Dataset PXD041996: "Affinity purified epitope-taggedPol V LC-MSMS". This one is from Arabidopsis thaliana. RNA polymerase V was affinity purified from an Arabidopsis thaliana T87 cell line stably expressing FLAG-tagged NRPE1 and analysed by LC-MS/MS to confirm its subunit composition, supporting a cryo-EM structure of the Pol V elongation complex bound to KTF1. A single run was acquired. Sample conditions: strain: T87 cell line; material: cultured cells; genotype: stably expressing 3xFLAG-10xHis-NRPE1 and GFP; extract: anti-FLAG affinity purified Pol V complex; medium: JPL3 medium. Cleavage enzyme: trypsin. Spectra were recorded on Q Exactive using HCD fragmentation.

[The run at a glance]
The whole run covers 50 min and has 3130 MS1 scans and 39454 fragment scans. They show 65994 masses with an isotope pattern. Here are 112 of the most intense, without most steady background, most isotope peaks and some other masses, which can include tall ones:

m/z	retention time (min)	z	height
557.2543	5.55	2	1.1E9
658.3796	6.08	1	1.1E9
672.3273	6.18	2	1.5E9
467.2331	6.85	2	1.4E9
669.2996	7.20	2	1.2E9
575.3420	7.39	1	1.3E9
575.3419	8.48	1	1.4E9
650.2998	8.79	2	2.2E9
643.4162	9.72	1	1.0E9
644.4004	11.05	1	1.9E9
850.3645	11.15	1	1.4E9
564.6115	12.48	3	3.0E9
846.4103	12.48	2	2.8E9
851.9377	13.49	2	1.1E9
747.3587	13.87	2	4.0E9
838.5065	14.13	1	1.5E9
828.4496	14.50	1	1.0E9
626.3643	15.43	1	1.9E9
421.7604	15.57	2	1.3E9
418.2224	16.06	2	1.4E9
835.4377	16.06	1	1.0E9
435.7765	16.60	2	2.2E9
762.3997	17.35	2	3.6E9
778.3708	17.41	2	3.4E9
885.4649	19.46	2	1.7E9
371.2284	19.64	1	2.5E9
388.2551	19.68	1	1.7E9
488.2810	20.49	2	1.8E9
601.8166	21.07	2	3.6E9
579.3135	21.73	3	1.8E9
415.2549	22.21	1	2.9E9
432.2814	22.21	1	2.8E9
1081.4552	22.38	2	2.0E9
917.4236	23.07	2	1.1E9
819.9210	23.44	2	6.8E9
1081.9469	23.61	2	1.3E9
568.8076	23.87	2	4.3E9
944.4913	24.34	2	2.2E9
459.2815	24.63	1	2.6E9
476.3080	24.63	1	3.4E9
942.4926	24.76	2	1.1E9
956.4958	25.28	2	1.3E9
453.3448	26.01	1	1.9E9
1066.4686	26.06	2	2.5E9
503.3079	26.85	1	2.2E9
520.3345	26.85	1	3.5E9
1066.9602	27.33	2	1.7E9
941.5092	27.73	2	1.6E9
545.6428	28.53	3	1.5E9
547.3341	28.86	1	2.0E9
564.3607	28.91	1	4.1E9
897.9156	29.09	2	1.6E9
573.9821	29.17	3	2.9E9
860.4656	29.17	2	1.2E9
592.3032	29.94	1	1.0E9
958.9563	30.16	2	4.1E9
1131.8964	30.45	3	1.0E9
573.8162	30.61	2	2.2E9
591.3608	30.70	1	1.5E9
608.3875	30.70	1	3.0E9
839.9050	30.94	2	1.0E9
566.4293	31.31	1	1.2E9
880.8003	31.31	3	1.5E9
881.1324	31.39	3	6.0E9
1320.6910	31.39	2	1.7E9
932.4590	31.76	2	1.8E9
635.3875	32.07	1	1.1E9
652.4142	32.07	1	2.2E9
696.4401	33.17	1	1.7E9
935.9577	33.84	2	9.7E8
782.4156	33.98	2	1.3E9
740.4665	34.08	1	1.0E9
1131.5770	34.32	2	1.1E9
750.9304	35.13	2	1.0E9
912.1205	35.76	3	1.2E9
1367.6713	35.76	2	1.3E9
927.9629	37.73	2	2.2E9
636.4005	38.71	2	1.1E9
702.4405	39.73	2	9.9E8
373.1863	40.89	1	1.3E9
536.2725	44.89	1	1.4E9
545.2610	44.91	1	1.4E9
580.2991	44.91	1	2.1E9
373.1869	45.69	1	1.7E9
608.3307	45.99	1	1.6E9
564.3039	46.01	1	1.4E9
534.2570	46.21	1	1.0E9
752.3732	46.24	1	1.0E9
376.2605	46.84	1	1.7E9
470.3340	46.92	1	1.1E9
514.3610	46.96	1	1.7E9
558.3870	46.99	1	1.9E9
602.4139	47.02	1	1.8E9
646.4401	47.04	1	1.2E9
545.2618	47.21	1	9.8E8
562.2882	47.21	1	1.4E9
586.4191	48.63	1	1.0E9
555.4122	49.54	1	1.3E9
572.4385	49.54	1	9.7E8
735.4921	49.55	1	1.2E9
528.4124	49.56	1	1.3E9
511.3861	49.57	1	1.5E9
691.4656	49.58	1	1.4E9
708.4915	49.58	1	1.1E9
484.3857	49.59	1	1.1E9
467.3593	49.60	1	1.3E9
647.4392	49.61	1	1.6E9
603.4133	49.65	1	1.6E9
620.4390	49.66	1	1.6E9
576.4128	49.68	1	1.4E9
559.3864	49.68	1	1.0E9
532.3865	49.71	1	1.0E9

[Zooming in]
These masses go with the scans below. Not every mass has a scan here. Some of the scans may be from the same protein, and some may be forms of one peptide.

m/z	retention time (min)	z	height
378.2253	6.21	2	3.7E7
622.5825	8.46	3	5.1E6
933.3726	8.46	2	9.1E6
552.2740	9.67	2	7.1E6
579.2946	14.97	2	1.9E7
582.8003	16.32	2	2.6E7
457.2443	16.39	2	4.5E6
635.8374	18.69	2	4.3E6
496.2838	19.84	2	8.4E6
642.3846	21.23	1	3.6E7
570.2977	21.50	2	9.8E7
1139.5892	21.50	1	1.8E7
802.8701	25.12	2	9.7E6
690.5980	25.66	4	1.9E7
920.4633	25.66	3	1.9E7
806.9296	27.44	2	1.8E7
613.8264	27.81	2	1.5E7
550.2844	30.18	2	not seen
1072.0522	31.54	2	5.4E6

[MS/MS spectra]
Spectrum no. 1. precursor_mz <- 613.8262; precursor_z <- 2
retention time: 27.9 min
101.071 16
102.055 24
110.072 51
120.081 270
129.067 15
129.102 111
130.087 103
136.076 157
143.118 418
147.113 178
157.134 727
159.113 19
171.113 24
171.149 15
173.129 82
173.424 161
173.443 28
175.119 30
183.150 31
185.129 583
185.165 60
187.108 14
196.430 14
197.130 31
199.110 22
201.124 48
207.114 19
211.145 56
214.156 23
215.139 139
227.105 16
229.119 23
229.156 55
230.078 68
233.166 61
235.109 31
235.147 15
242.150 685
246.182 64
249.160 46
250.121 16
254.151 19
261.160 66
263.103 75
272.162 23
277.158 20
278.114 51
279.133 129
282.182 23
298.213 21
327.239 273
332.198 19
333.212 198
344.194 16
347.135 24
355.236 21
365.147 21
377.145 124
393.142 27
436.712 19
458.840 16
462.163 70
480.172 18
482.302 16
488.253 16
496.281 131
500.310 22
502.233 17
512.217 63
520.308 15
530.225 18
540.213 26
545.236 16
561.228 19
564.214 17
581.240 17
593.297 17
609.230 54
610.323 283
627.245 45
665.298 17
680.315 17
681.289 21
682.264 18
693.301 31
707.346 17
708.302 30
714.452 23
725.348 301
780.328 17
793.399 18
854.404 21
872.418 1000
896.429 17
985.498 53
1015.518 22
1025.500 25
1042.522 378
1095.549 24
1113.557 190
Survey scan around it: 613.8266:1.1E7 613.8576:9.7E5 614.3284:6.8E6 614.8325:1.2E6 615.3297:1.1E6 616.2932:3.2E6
Suggested sequence: LAGIFDNYSVK
P(correct): 99%
Protein: T-complex protein 1 subunit zeta 1 (CCT6A, Q9M888) (or a close relative)
Interpreted peaks:
147.113,y1
246.182,y2
333.212,y3
496.281,y4
610.323,y5
725.348,y6
872.418,y7
436.712,y7(2+)
985.498,y8
1042.522,y9
1113.557,y10
185.129,b2
242.150,b3
355.236,b4
129.102,y1-H2O
130.087,y1-NH3
229.156,y2-NH3
593.297,y5-NH3
854.404,y7-H2O
1025.500,y9-NH3
1095.549,y10-H2O
157.134,a2
214.156,a3
327.239,a4
101.071,int AG-CO
129.067,int AG
143.118,int GI-CO
159.113,int SV-CO
171.113,int GI
187.108,int SV
230.078,int DN
233.166,int IF-CO
235.109,int FD-CO
250.121,int NY-CO
261.160,int IF
263.103,int FD
278.114,int NY
347.135,int NYS-H2O
365.147,int NYS
377.145,int FDN
393.142,int DNY
480.172,int DNYS
540.213,int FDNY
120.081,F immonium
136.076,Y immonium

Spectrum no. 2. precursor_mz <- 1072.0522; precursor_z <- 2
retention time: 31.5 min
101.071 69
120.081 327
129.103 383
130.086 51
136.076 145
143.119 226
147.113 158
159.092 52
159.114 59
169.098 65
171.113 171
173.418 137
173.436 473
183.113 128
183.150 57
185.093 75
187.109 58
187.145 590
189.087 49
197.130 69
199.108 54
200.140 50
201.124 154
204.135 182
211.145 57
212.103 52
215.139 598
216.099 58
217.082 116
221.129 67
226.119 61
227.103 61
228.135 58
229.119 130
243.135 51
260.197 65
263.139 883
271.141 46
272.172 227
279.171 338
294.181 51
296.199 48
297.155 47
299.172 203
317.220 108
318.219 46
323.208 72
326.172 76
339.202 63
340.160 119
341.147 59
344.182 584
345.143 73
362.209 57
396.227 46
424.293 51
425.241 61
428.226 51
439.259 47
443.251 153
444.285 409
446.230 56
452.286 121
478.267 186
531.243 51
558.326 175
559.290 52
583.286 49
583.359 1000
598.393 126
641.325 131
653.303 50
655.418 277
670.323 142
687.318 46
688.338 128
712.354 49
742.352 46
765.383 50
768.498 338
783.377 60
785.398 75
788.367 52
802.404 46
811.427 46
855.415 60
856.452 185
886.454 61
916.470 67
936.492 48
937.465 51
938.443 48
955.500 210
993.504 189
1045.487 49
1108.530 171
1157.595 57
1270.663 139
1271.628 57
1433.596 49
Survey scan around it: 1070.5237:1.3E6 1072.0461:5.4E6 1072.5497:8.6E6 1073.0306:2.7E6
Suggested sequence: SVSEQTQILSDVASDPTLPR
P(correct): 55%
Also possible: other (confidence 45%)
Protein: DNA-directed RNA polymerases II, IV and V subunit 9B (NRPB9B, Q8L5V0), if the peptide is right
Interpreted peaks:
272.172,y2
583.359,y5
856.452,y8
1157.595,y11
1270.663,y12
187.109,b2
531.243,b5
169.098,b2-H2O
855.415,b8-H2O
159.114,a2
101.071,Q immonium

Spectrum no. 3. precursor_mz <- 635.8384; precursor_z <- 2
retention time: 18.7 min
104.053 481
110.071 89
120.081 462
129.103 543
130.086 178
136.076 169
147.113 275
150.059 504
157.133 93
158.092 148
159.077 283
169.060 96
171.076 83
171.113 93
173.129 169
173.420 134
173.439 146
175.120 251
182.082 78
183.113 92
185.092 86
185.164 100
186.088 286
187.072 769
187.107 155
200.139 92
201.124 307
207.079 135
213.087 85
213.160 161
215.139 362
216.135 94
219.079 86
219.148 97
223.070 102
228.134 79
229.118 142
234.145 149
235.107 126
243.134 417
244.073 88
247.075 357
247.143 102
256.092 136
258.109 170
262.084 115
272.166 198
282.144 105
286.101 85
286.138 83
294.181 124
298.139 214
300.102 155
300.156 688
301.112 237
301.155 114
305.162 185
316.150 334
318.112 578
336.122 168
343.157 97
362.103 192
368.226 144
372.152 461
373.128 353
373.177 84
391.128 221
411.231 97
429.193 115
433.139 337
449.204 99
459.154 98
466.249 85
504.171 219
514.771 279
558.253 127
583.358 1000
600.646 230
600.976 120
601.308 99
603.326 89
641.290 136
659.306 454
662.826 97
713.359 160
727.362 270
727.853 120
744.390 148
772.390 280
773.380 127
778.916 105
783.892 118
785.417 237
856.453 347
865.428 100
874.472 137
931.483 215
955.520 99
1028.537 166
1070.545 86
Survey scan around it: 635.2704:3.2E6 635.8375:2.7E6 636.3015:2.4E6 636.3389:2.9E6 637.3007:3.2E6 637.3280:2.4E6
Suggested sequence: LSDVASDPTLPR
P(correct): 99%
Protein: DNA-directed RNA polymerases II, IV and V subunit 9B (NRPB9B, Q8L5V0)
Interpreted peaks:
175.120,y1
583.358,y5
785.417,y7
856.453,y8
955.520,y9
1070.545,y10
201.124,b2
316.150,b3
158.092,y1-NH3
368.226,y3-NH3
183.113,b2-H2O
298.139,b3-H2O
173.129,a2

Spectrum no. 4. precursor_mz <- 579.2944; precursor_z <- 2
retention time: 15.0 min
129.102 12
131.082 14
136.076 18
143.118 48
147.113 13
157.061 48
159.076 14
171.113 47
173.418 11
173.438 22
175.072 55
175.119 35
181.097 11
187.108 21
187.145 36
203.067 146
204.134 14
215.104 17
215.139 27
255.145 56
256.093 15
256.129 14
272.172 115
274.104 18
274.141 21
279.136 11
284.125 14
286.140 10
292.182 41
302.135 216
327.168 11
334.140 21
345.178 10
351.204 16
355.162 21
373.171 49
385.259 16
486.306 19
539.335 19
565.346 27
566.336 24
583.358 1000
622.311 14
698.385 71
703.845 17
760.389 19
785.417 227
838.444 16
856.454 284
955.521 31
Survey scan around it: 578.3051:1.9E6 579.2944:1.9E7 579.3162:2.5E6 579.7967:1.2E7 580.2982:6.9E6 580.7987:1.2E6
Relative to scan 3, the neutral mass is about 113.09 Da lighter. The peaks in common include scan 3's y1, y5, y7, y8 and y9. Shifted by that mass: that scan's b3 to 203.067 (b2 here).
Suggested sequence: SDVASDPTLPR
P(correct): 99%
Protein: DNA-directed RNA polymerases II, IV and V subunit 9B (NRPB9B, Q8L5V0)
Interpreted peaks:
175.119,y1
272.172,y2
385.259,y3
486.306,y4
583.358,y5
292.182,y5(2+)
698.385,y6
785.417,y7
856.454,y8
955.521,y9
203.067,b2
302.135,b3
373.171,b4
255.145,y2-NH3
565.346,y5-H2O
566.336,y5-NH3
838.444,y8-H2O
284.125,b3-H2O
355.162,b4-H2O
175.072,a2
274.141,a3
345.178,a4
131.082,int AS-CO
143.118,int VA-CO
159.076,int AS
171.113,int VA
187.108,int DV-CO
187.145,int TL-CO
215.104,int DV
215.139,int TL
256.093,int ASD-H2O
274.104,int ASD
286.140,int DVA

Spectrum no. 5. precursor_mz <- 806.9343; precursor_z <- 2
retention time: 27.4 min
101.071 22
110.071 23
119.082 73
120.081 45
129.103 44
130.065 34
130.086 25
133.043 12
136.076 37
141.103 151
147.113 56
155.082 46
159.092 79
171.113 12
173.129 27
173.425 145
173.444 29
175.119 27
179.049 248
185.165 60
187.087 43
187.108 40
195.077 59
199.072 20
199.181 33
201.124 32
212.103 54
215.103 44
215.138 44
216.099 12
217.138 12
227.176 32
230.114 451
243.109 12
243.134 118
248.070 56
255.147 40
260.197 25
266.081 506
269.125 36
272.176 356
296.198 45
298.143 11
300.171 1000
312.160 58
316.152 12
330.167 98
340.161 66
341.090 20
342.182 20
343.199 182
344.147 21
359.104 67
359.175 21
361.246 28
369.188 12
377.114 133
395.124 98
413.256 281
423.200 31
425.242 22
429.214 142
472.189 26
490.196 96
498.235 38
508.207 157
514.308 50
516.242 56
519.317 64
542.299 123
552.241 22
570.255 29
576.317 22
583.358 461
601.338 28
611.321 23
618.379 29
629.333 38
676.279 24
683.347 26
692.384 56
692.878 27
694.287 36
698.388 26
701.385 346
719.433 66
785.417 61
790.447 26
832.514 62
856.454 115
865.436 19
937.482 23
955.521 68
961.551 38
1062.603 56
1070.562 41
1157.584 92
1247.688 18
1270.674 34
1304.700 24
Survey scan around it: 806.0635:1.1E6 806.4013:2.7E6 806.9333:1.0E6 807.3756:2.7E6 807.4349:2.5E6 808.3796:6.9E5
Compared with scan 3, this peptide measures about 342.19 Da heavier. The peaks in common include that scan's y1, y5, y7, y8, y9 and y10.
Suggested sequence: TQILSDVASDPTLPR
P(correct): 99%
Protein: DNA-directed RNA polymerases II, IV and V subunit 9B (NRPB9B, Q8L5V0)
Interpreted peaks:
175.119,y1
272.176,y2
583.358,y5
698.388,y6
785.417,y7
856.454,y8
955.521,y9
1070.562,y10
1157.584,y11
1270.674,y12
692.384,y13(2+)
230.114,b2
343.199,b3
255.147,y2-NH3
212.103,b2-H2O
298.143,int LSD-H2O
316.152,int LSD
101.071,Q immonium

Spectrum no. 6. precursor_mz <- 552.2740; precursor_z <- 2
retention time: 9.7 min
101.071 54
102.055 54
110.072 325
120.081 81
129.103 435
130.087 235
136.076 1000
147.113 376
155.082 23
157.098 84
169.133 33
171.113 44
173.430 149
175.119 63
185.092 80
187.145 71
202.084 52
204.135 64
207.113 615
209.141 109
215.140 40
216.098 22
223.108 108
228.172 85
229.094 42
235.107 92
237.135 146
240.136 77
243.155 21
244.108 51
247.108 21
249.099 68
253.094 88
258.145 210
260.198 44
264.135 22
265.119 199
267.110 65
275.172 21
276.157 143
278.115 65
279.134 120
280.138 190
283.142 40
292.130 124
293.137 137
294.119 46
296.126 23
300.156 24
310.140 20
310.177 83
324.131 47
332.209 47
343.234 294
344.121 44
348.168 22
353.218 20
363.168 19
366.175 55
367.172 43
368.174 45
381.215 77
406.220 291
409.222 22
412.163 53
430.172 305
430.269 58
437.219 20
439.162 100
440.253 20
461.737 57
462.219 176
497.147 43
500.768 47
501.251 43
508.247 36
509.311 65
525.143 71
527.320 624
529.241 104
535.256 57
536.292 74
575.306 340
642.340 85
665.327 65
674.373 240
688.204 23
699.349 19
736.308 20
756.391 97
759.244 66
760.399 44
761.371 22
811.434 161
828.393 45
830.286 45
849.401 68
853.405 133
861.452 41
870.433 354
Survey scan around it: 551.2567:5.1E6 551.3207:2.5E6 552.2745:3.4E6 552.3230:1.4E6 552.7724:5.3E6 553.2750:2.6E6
Suggested sequence: YEHVLGEEK
P(correct): 99%
Protein: T-complex protein 1 subunit zeta 1 (CCT6A, Q9M888) (or a close relative)
Interpreted peaks:
147.113,y1
276.157,y2
462.219,y4
575.306,y5
674.373,y6
811.434,y7
406.220,y7(2+)
430.172,b3
529.241,b4
699.349,b6
828.393,b7
129.103,y1-H2O
130.087,y1-NH3
258.145,y2-H2O
461.737,y8-H2O(2+)
412.163,b3-H2O
265.119,a2
300.156,int LGE
348.168,int EHV-H2O
366.175,int EHV
102.055,E immonium
110.072,H immonium
136.076,Y immonium

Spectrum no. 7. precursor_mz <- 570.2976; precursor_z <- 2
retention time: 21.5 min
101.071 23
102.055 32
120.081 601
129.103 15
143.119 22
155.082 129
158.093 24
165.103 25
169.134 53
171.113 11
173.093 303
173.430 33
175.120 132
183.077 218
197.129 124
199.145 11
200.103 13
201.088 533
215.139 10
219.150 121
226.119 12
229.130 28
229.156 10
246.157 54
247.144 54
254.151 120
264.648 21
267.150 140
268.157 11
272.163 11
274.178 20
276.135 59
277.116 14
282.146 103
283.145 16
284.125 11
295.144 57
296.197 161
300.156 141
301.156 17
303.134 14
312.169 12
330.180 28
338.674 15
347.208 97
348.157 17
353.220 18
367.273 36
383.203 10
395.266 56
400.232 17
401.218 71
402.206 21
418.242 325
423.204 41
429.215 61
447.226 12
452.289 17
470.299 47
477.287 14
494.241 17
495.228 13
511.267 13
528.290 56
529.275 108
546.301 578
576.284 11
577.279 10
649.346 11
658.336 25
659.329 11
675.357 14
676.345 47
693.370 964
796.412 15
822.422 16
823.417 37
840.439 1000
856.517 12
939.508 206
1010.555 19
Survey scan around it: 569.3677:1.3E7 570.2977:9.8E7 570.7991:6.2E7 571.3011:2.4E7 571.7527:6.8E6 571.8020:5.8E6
Suggested sequence: EAVFFQATAR
P(correct): 99%
Protein: DNA-directed RNA polymerases II, IV and V subunit 9B (NRPB9B, Q8L5V0) (or a close relative)
Interpreted peaks:
175.120,y1
246.157,y2
347.208,y3
418.242,y4
546.301,y5
693.370,y6
840.439,y7
939.508,y8
201.088,b2
300.156,b3
447.226,b4
158.093,y1-NH3
229.130,y2-NH3
330.180,y3-NH3
400.232,y4-H2O
401.218,y4-NH3
528.290,y5-H2O
529.275,y5-NH3
264.648,y5-H2O(2+)
675.357,y6-H2O
676.345,y6-NH3
338.674,y6-NH3(2+)
822.422,y7-H2O
823.417,y7-NH3
183.077,b2-H2O
282.146,b3-H2O
429.215,b4-H2O
576.284,b5-H2O
102.055,a1
173.093,a2
272.163,a3
143.119,int AV-CO
171.113,int AV
200.103,int QA
219.150,int VF-CO
247.144,int VF
267.150,int FF-CO
276.135,int FQ
295.144,int FF
423.204,int FFQ
494.241,int FFQA
101.071,Q immonium
120.081,F immonium

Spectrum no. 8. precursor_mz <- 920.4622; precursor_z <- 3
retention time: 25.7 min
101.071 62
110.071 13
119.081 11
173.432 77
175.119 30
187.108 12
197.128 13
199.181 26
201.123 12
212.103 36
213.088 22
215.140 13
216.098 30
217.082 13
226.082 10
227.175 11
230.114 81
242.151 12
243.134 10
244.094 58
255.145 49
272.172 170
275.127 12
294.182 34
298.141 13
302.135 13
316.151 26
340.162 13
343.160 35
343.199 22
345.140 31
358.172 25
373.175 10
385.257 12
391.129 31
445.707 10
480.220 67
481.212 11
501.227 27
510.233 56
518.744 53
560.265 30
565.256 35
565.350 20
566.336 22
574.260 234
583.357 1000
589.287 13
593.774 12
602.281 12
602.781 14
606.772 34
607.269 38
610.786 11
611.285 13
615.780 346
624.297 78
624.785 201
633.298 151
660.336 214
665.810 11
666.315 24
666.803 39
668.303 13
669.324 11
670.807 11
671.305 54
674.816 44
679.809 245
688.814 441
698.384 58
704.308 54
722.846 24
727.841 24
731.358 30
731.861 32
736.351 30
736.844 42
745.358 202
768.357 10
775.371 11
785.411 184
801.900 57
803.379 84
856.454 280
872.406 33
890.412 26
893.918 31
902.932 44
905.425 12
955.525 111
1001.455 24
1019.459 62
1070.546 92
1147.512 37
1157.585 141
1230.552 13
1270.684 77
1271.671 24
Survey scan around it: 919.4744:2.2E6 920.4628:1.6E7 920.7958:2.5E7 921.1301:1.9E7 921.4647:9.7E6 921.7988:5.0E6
Compared with scan 5, this peptide measures about 1146.51 Da heavier. The peaks in common include scan 5's y2, y5, y6, y7, y8, y9, y10 and y11.
Suggested sequence: NEVHHSVSEQTQILSDVASDPTLPR
P(correct): 99%
Protein: DNA-directed RNA polymerases II, IV and V subunit 9B (NRPB9B, Q8L5V0)
Interpreted peaks:
175.119,y1
272.172,y2
385.257,y3
583.357,y5
698.384,y6
785.411,y7
856.454,y8
955.525,y9
1070.546,y10
1157.585,y11
244.094,b2
343.160,b3
480.220,b4
704.308,b6
803.379,b7
890.412,b8
445.707,b8(2+)
1019.459,b9
510.233,b9(2+)
1147.512,b10
574.260,b10(2+)
624.785,b11(2+)
688.814,b12(2+)
745.358,b13(2+)
801.900,b14(2+)
902.932,b16(2+)
255.145,y2-NH3
565.350,y5-H2O
566.336,y5-NH3
226.082,b2-H2O
872.406,b8-H2O
1001.455,b9-H2O
501.227,b9-H2O(2+)
565.256,b10-H2O(2+)
1230.552,b11-H2O
615.780,b11-H2O(2+)
679.809,b12-H2O(2+)
736.351,b13-H2O(2+)
736.844,b13-NH3(2+)
893.918,b16-H2O(2+)
216.098,a2
187.108,int SV
197.128,int TL-H2O
199.181,int IL-CO
201.123,int LS
212.103,int QT-H2O
213.088,int DP
215.140,int TL
217.082,int SE
227.175,int IL
230.114,int QT
242.151,int QI
275.127,int HH
298.141,int VSE-H2O
302.135,int SDV
316.151,int VSE
340.162,int QTQ-H2O
343.199,int TQI
345.140,int SEQ
358.172,int QTQ
373.175,int SDVA
101.071,Q immonium
110.071,H immonium

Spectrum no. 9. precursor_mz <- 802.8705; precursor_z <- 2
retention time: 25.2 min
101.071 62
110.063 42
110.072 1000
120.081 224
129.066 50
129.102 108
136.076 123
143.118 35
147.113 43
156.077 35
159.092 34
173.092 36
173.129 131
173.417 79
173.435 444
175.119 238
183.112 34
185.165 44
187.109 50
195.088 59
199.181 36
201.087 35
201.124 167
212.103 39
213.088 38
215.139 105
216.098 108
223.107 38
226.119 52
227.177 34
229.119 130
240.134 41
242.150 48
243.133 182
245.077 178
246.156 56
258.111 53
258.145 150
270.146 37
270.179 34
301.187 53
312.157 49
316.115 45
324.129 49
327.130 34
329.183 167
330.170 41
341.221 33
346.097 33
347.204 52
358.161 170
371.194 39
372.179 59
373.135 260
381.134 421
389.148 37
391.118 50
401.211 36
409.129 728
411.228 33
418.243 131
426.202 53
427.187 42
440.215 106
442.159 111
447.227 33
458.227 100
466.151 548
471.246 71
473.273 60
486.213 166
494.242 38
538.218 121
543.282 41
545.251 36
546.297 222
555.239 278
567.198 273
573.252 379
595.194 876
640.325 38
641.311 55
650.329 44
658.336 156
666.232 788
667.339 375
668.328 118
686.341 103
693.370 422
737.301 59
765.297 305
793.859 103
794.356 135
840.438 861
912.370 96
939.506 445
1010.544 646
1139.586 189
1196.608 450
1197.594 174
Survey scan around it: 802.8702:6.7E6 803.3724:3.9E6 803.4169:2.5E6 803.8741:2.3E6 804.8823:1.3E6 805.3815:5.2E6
Relative to scan 7, this peptide measures about 465.15 Da heavier. The peaks in common include that scan's y1, y2, y3, y4, y5, y6, y7 and y8. Moved by the same mass: scan 7's b2 to 666.232 (b6 here), b3 to 765.297 (b7 here), b4 to 912.370 (b8 here).
Suggested sequence: C(+57.02)Q(-17.03)HGEAVFFQATAR
P(correct): 90%
Protein: DNA-directed RNA polymerases II, IV and V subunit 9B (NRPB9B, Q8L5V0)
Interpreted peaks:
175.119,y1
246.156,y2
347.204,y3
418.243,y4
546.297,y5
693.370,y6
840.438,y7
939.506,y8
1010.544,y9
1139.586,y10
1196.608,y11
667.339,y12(2+)
409.129,b3
466.151,b4
595.194,b5
666.232,b6
765.297,b7
912.370,b8
401.211,y4-NH3
658.336,y12-H2O(2+)
391.118,b3-H2O
381.134,a3
567.198,a5
737.301,a7
793.859,precursor-H2O(2+)
794.356,precursor-NH3(2+)
173.092,int AT
195.088,int HG
201.087,int EA
258.111,int GEA
324.129,int HGE
447.227,int EAVF
494.242,int FFQA
101.071,Q immonium
110.072,H immonium
120.081,F immonium

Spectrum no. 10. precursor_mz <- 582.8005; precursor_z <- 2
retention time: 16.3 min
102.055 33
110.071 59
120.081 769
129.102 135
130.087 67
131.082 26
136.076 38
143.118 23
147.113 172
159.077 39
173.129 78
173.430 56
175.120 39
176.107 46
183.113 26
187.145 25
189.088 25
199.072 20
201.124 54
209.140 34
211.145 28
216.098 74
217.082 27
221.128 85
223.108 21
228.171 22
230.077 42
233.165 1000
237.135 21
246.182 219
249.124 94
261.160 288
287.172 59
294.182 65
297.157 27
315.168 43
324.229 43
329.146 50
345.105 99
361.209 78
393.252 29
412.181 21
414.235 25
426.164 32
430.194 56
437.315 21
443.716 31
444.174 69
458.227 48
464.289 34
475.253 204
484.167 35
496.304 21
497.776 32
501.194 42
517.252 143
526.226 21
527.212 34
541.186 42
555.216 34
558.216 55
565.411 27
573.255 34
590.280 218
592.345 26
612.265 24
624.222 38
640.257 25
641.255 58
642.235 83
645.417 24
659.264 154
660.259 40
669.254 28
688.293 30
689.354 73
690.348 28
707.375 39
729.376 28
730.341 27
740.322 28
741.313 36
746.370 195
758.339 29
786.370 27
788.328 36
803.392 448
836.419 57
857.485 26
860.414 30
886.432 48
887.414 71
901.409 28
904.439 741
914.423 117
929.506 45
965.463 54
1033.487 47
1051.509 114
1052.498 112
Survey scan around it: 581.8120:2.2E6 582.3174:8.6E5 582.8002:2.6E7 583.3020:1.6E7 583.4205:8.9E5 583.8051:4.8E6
Suggested sequence: IFTGGVDNDVK
P(correct): 99%
Protein: At2g43770 (At2g43770, O22826)
Interpreted peaks:
147.113,y1
246.182,y2
361.209,y3
475.253,y4
590.280,y5
689.354,y6
746.370,y7
803.392,y8
904.439,y9
1051.509,y10
261.160,b2
690.348,b7
129.102,y1-H2O
130.087,y1-NH3
228.171,y2-H2O
458.227,y4-NH3
573.255,y5-NH3
886.432,y9-H2O
887.414,y9-NH3
443.716,y9-H2O(2+)
517.252,y10-H2O(2+)
901.409,b9-H2O
233.165,a2
131.082,int TG-CO
159.077,int TG
216.098,int TGG
221.128,int FT-CO
230.077,int DN
249.124,int FT
315.168,int TGGV
329.146,int VDN
345.105,int DND
444.174,int VDND
120.081,F immonium

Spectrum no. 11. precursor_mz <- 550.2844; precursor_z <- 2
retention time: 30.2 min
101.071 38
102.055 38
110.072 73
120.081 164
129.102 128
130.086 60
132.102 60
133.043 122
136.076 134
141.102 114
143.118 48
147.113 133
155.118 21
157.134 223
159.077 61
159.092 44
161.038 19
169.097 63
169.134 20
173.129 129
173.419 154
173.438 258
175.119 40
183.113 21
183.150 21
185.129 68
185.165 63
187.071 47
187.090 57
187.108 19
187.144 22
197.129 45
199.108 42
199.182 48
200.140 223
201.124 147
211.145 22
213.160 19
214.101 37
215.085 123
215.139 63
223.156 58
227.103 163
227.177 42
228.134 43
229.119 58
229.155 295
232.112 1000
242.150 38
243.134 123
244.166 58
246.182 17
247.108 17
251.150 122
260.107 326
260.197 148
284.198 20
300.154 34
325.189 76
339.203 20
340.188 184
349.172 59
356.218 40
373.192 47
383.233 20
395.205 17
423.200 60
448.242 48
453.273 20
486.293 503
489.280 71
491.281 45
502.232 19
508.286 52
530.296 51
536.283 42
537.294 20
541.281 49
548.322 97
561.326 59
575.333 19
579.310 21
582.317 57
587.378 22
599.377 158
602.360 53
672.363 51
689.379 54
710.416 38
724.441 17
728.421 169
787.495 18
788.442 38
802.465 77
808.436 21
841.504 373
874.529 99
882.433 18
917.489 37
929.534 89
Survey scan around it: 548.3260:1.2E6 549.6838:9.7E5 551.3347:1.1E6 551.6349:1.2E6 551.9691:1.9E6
Suggested sequence: unknown

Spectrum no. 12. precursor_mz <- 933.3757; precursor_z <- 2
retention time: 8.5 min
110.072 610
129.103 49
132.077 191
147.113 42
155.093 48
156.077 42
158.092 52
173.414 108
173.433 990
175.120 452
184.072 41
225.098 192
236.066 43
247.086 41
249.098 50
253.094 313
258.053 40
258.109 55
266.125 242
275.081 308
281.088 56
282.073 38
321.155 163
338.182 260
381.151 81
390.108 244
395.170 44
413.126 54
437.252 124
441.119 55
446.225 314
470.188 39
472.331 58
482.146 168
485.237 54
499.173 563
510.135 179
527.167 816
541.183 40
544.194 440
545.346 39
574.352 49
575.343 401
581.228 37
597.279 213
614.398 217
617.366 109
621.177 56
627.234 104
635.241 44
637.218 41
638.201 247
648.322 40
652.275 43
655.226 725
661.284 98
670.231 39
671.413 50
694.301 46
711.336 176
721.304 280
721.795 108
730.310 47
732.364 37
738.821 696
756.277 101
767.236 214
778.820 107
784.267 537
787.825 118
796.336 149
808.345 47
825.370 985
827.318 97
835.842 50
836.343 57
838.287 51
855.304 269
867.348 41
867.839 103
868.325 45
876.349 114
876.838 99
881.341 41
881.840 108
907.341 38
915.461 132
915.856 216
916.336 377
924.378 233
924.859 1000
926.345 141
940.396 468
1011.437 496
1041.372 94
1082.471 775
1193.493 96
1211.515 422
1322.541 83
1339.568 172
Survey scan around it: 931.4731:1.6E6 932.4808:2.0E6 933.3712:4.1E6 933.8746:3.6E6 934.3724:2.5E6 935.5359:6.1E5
Suggested sequence: NC(+57.02)DHQEAADNNC(+57.02)VYR
P(correct): 99%
Protein: DNA-directed RNA polymerases II, IV and V subunit 9B (NRPB9B, Q8L5V0)
Interpreted peaks:
175.120,y1
338.182,y2
437.252,y3
597.279,y4
825.370,y6
940.396,y7
1011.437,y8
1082.471,y9
1211.515,y10
1339.568,y11
738.821,y12(2+)
796.336,y13(2+)
876.349,y14(2+)
275.081,b2
390.108,b3
527.167,b4
655.226,b5
784.267,b6
855.304,b7
926.345,b8
1041.372,b9
158.092,y1-NH3
321.155,y2-NH3
694.301,y5-NH3
808.345,y6-NH3
1193.493,y10-H2O
1322.541,y11-NH3
661.284,y11-H2O(2+)
730.310,y12-NH3(2+)
787.825,y13-NH3(2+)
867.348,y14-H2O(2+)
867.839,y14-NH3(2+)
258.053,b2-NH3
637.218,b5-H2O
638.201,b5-NH3
767.236,b6-NH3
838.287,b7-NH3
756.277,b13-NH3(2+)
247.086,a2
499.173,a4
627.234,a5
924.859,precursor-NH3(2+)
225.098,int DH-CO
253.094,int DH
258.109,int QE
266.125,int HQ
381.151,int DHQ
395.170,int HQE
413.126,int C(+57.02)DH
541.183,int C(+57.02)DHQ
110.072,H immonium

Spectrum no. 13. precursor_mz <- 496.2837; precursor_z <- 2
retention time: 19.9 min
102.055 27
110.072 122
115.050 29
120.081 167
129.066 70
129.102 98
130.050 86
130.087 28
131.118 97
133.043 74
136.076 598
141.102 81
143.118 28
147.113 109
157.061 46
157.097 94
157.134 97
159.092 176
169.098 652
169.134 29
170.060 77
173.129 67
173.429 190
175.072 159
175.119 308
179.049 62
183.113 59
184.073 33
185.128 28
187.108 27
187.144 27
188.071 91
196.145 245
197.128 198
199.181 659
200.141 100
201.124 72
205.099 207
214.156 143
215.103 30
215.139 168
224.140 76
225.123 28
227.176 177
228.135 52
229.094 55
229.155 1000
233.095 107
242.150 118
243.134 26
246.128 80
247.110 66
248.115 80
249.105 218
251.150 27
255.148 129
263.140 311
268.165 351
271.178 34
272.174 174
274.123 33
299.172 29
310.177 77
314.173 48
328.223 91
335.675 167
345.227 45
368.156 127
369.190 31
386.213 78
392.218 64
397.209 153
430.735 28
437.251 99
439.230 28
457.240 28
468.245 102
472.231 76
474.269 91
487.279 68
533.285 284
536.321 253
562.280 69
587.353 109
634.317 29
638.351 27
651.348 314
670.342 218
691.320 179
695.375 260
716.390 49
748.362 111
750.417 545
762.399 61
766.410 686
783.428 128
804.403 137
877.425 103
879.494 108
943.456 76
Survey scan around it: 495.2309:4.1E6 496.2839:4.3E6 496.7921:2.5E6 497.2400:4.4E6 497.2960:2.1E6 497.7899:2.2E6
Suggested sequence: LQYLEAVR
P(correct): 98%
Protein: Negative regulator of systemic acquired resistance SNI1 (SNI1, Q9SWA6)
Interpreted peaks:
175.119,y1
345.227,y3
474.269,y4
587.353,y5
750.417,y6
242.150,b2
457.240,y4-NH3
430.735,y7-H2O(2+)
224.140,b2-H2O
225.123,b2-NH3
214.156,a2
487.279,precursor-H2O(2+)
102.055,E immonium
136.076,Y immonium

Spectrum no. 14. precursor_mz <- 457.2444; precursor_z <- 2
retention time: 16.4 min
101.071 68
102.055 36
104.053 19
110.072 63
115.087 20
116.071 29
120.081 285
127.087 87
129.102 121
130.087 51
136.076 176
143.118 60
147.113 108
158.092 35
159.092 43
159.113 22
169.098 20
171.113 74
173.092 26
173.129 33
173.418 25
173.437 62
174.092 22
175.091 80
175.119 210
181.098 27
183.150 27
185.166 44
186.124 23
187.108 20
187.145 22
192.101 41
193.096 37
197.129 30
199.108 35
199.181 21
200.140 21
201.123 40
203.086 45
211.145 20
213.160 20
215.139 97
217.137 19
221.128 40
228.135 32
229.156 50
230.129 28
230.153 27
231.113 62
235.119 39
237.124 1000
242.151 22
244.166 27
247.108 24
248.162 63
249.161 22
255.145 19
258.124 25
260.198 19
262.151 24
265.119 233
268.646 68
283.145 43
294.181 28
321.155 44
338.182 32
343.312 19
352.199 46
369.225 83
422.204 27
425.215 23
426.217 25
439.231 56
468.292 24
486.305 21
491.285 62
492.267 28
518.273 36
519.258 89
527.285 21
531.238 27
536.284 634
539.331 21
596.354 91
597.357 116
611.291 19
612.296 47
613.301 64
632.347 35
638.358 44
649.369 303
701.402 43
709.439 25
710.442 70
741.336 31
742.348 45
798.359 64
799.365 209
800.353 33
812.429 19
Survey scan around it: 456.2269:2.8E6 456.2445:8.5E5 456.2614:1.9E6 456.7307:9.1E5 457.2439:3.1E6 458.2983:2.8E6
Suggested sequence: TYLPTYR
P(correct): 99%
Protein: Geranylgeranyl diphosphate reductase, chloroplastic (CHLP, Q9CA67)
Interpreted peaks:
175.119,y1
338.182,y2
439.231,y3
536.284,y4
268.646,y4(2+)
649.369,y5
812.429,y6
265.119,b2
158.092,y1-NH3
321.155,y2-NH3
422.204,y3-NH3
518.273,y4-H2O
519.258,y4-NH3
632.347,y5-NH3
247.108,b2-H2O
237.124,a2
171.113,int PT-CO
181.098,int PT-H2O
183.150,int LP-CO
199.108,int PT
211.145,int LP
136.076,Y immonium

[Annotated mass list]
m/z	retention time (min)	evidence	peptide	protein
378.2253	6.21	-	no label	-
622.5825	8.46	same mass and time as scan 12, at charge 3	NC(+57.02)DHQEAADNNC(+57.02)VYR	NRPB9B
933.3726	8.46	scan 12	NC(+57.02)DHQEAADNNC(+57.02)VYR	NRPB9B
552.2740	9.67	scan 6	YEHVLGEEK	CCT6A (or a close relative)
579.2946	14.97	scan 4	SDVASDPTLPR	NRPB9B
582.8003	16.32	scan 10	IFTGGVDNDVK	At2g43770 (O22826)
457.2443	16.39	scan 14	TYLPTYR	CHLP
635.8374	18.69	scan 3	LSDVASDPTLPR	NRPB9B
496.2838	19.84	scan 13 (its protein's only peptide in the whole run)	LQYLEAVR	SNI1 (rests on one peptide)
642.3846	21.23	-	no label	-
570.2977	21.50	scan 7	EAVFFQATAR	NRPB9B (or a close relative)
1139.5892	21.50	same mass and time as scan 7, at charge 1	EAVFFQATAR	NRPB9B (or a close relative)
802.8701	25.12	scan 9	C(+57.02)Q(-17.03)HGEAVFFQATAR	NRPB9B
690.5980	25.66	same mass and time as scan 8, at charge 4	NEVHHSVSEQTQILSDVASDPTLPR	NRPB9B
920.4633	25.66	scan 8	NEVHHSVSEQTQILSDVASDPTLPR	NRPB9B
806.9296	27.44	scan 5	TQILSDVASDPTLPR	NRPB9B
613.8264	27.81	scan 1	LAGIFDNYSVK	CCT6A (or a close relative)
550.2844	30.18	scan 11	no label	-
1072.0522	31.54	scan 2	SVSEQTQILSDVASDPTLPR (uncertain)	NRPB9B, if the peptide is right

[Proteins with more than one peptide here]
- Scans 1 and 6: 2 peptides of T-complex protein 1 subunit zeta 1 (CCT6A, Q9M888). These scans cover residues 354-362 and 494-504 of its 535 residues. Each could also come from a close relative.
- Scans 3, 4, 5, 7, 8, 9 and 12: 7 peptides of DNA-directed RNA polymerases II, IV and V subunit 9B (NRPB9B, Q8L5V0). These scans cover residues 31-70 and 79-92 of its 114 residues. 1 of the peptides could also come from a close relative. Scan 2 may belong here too.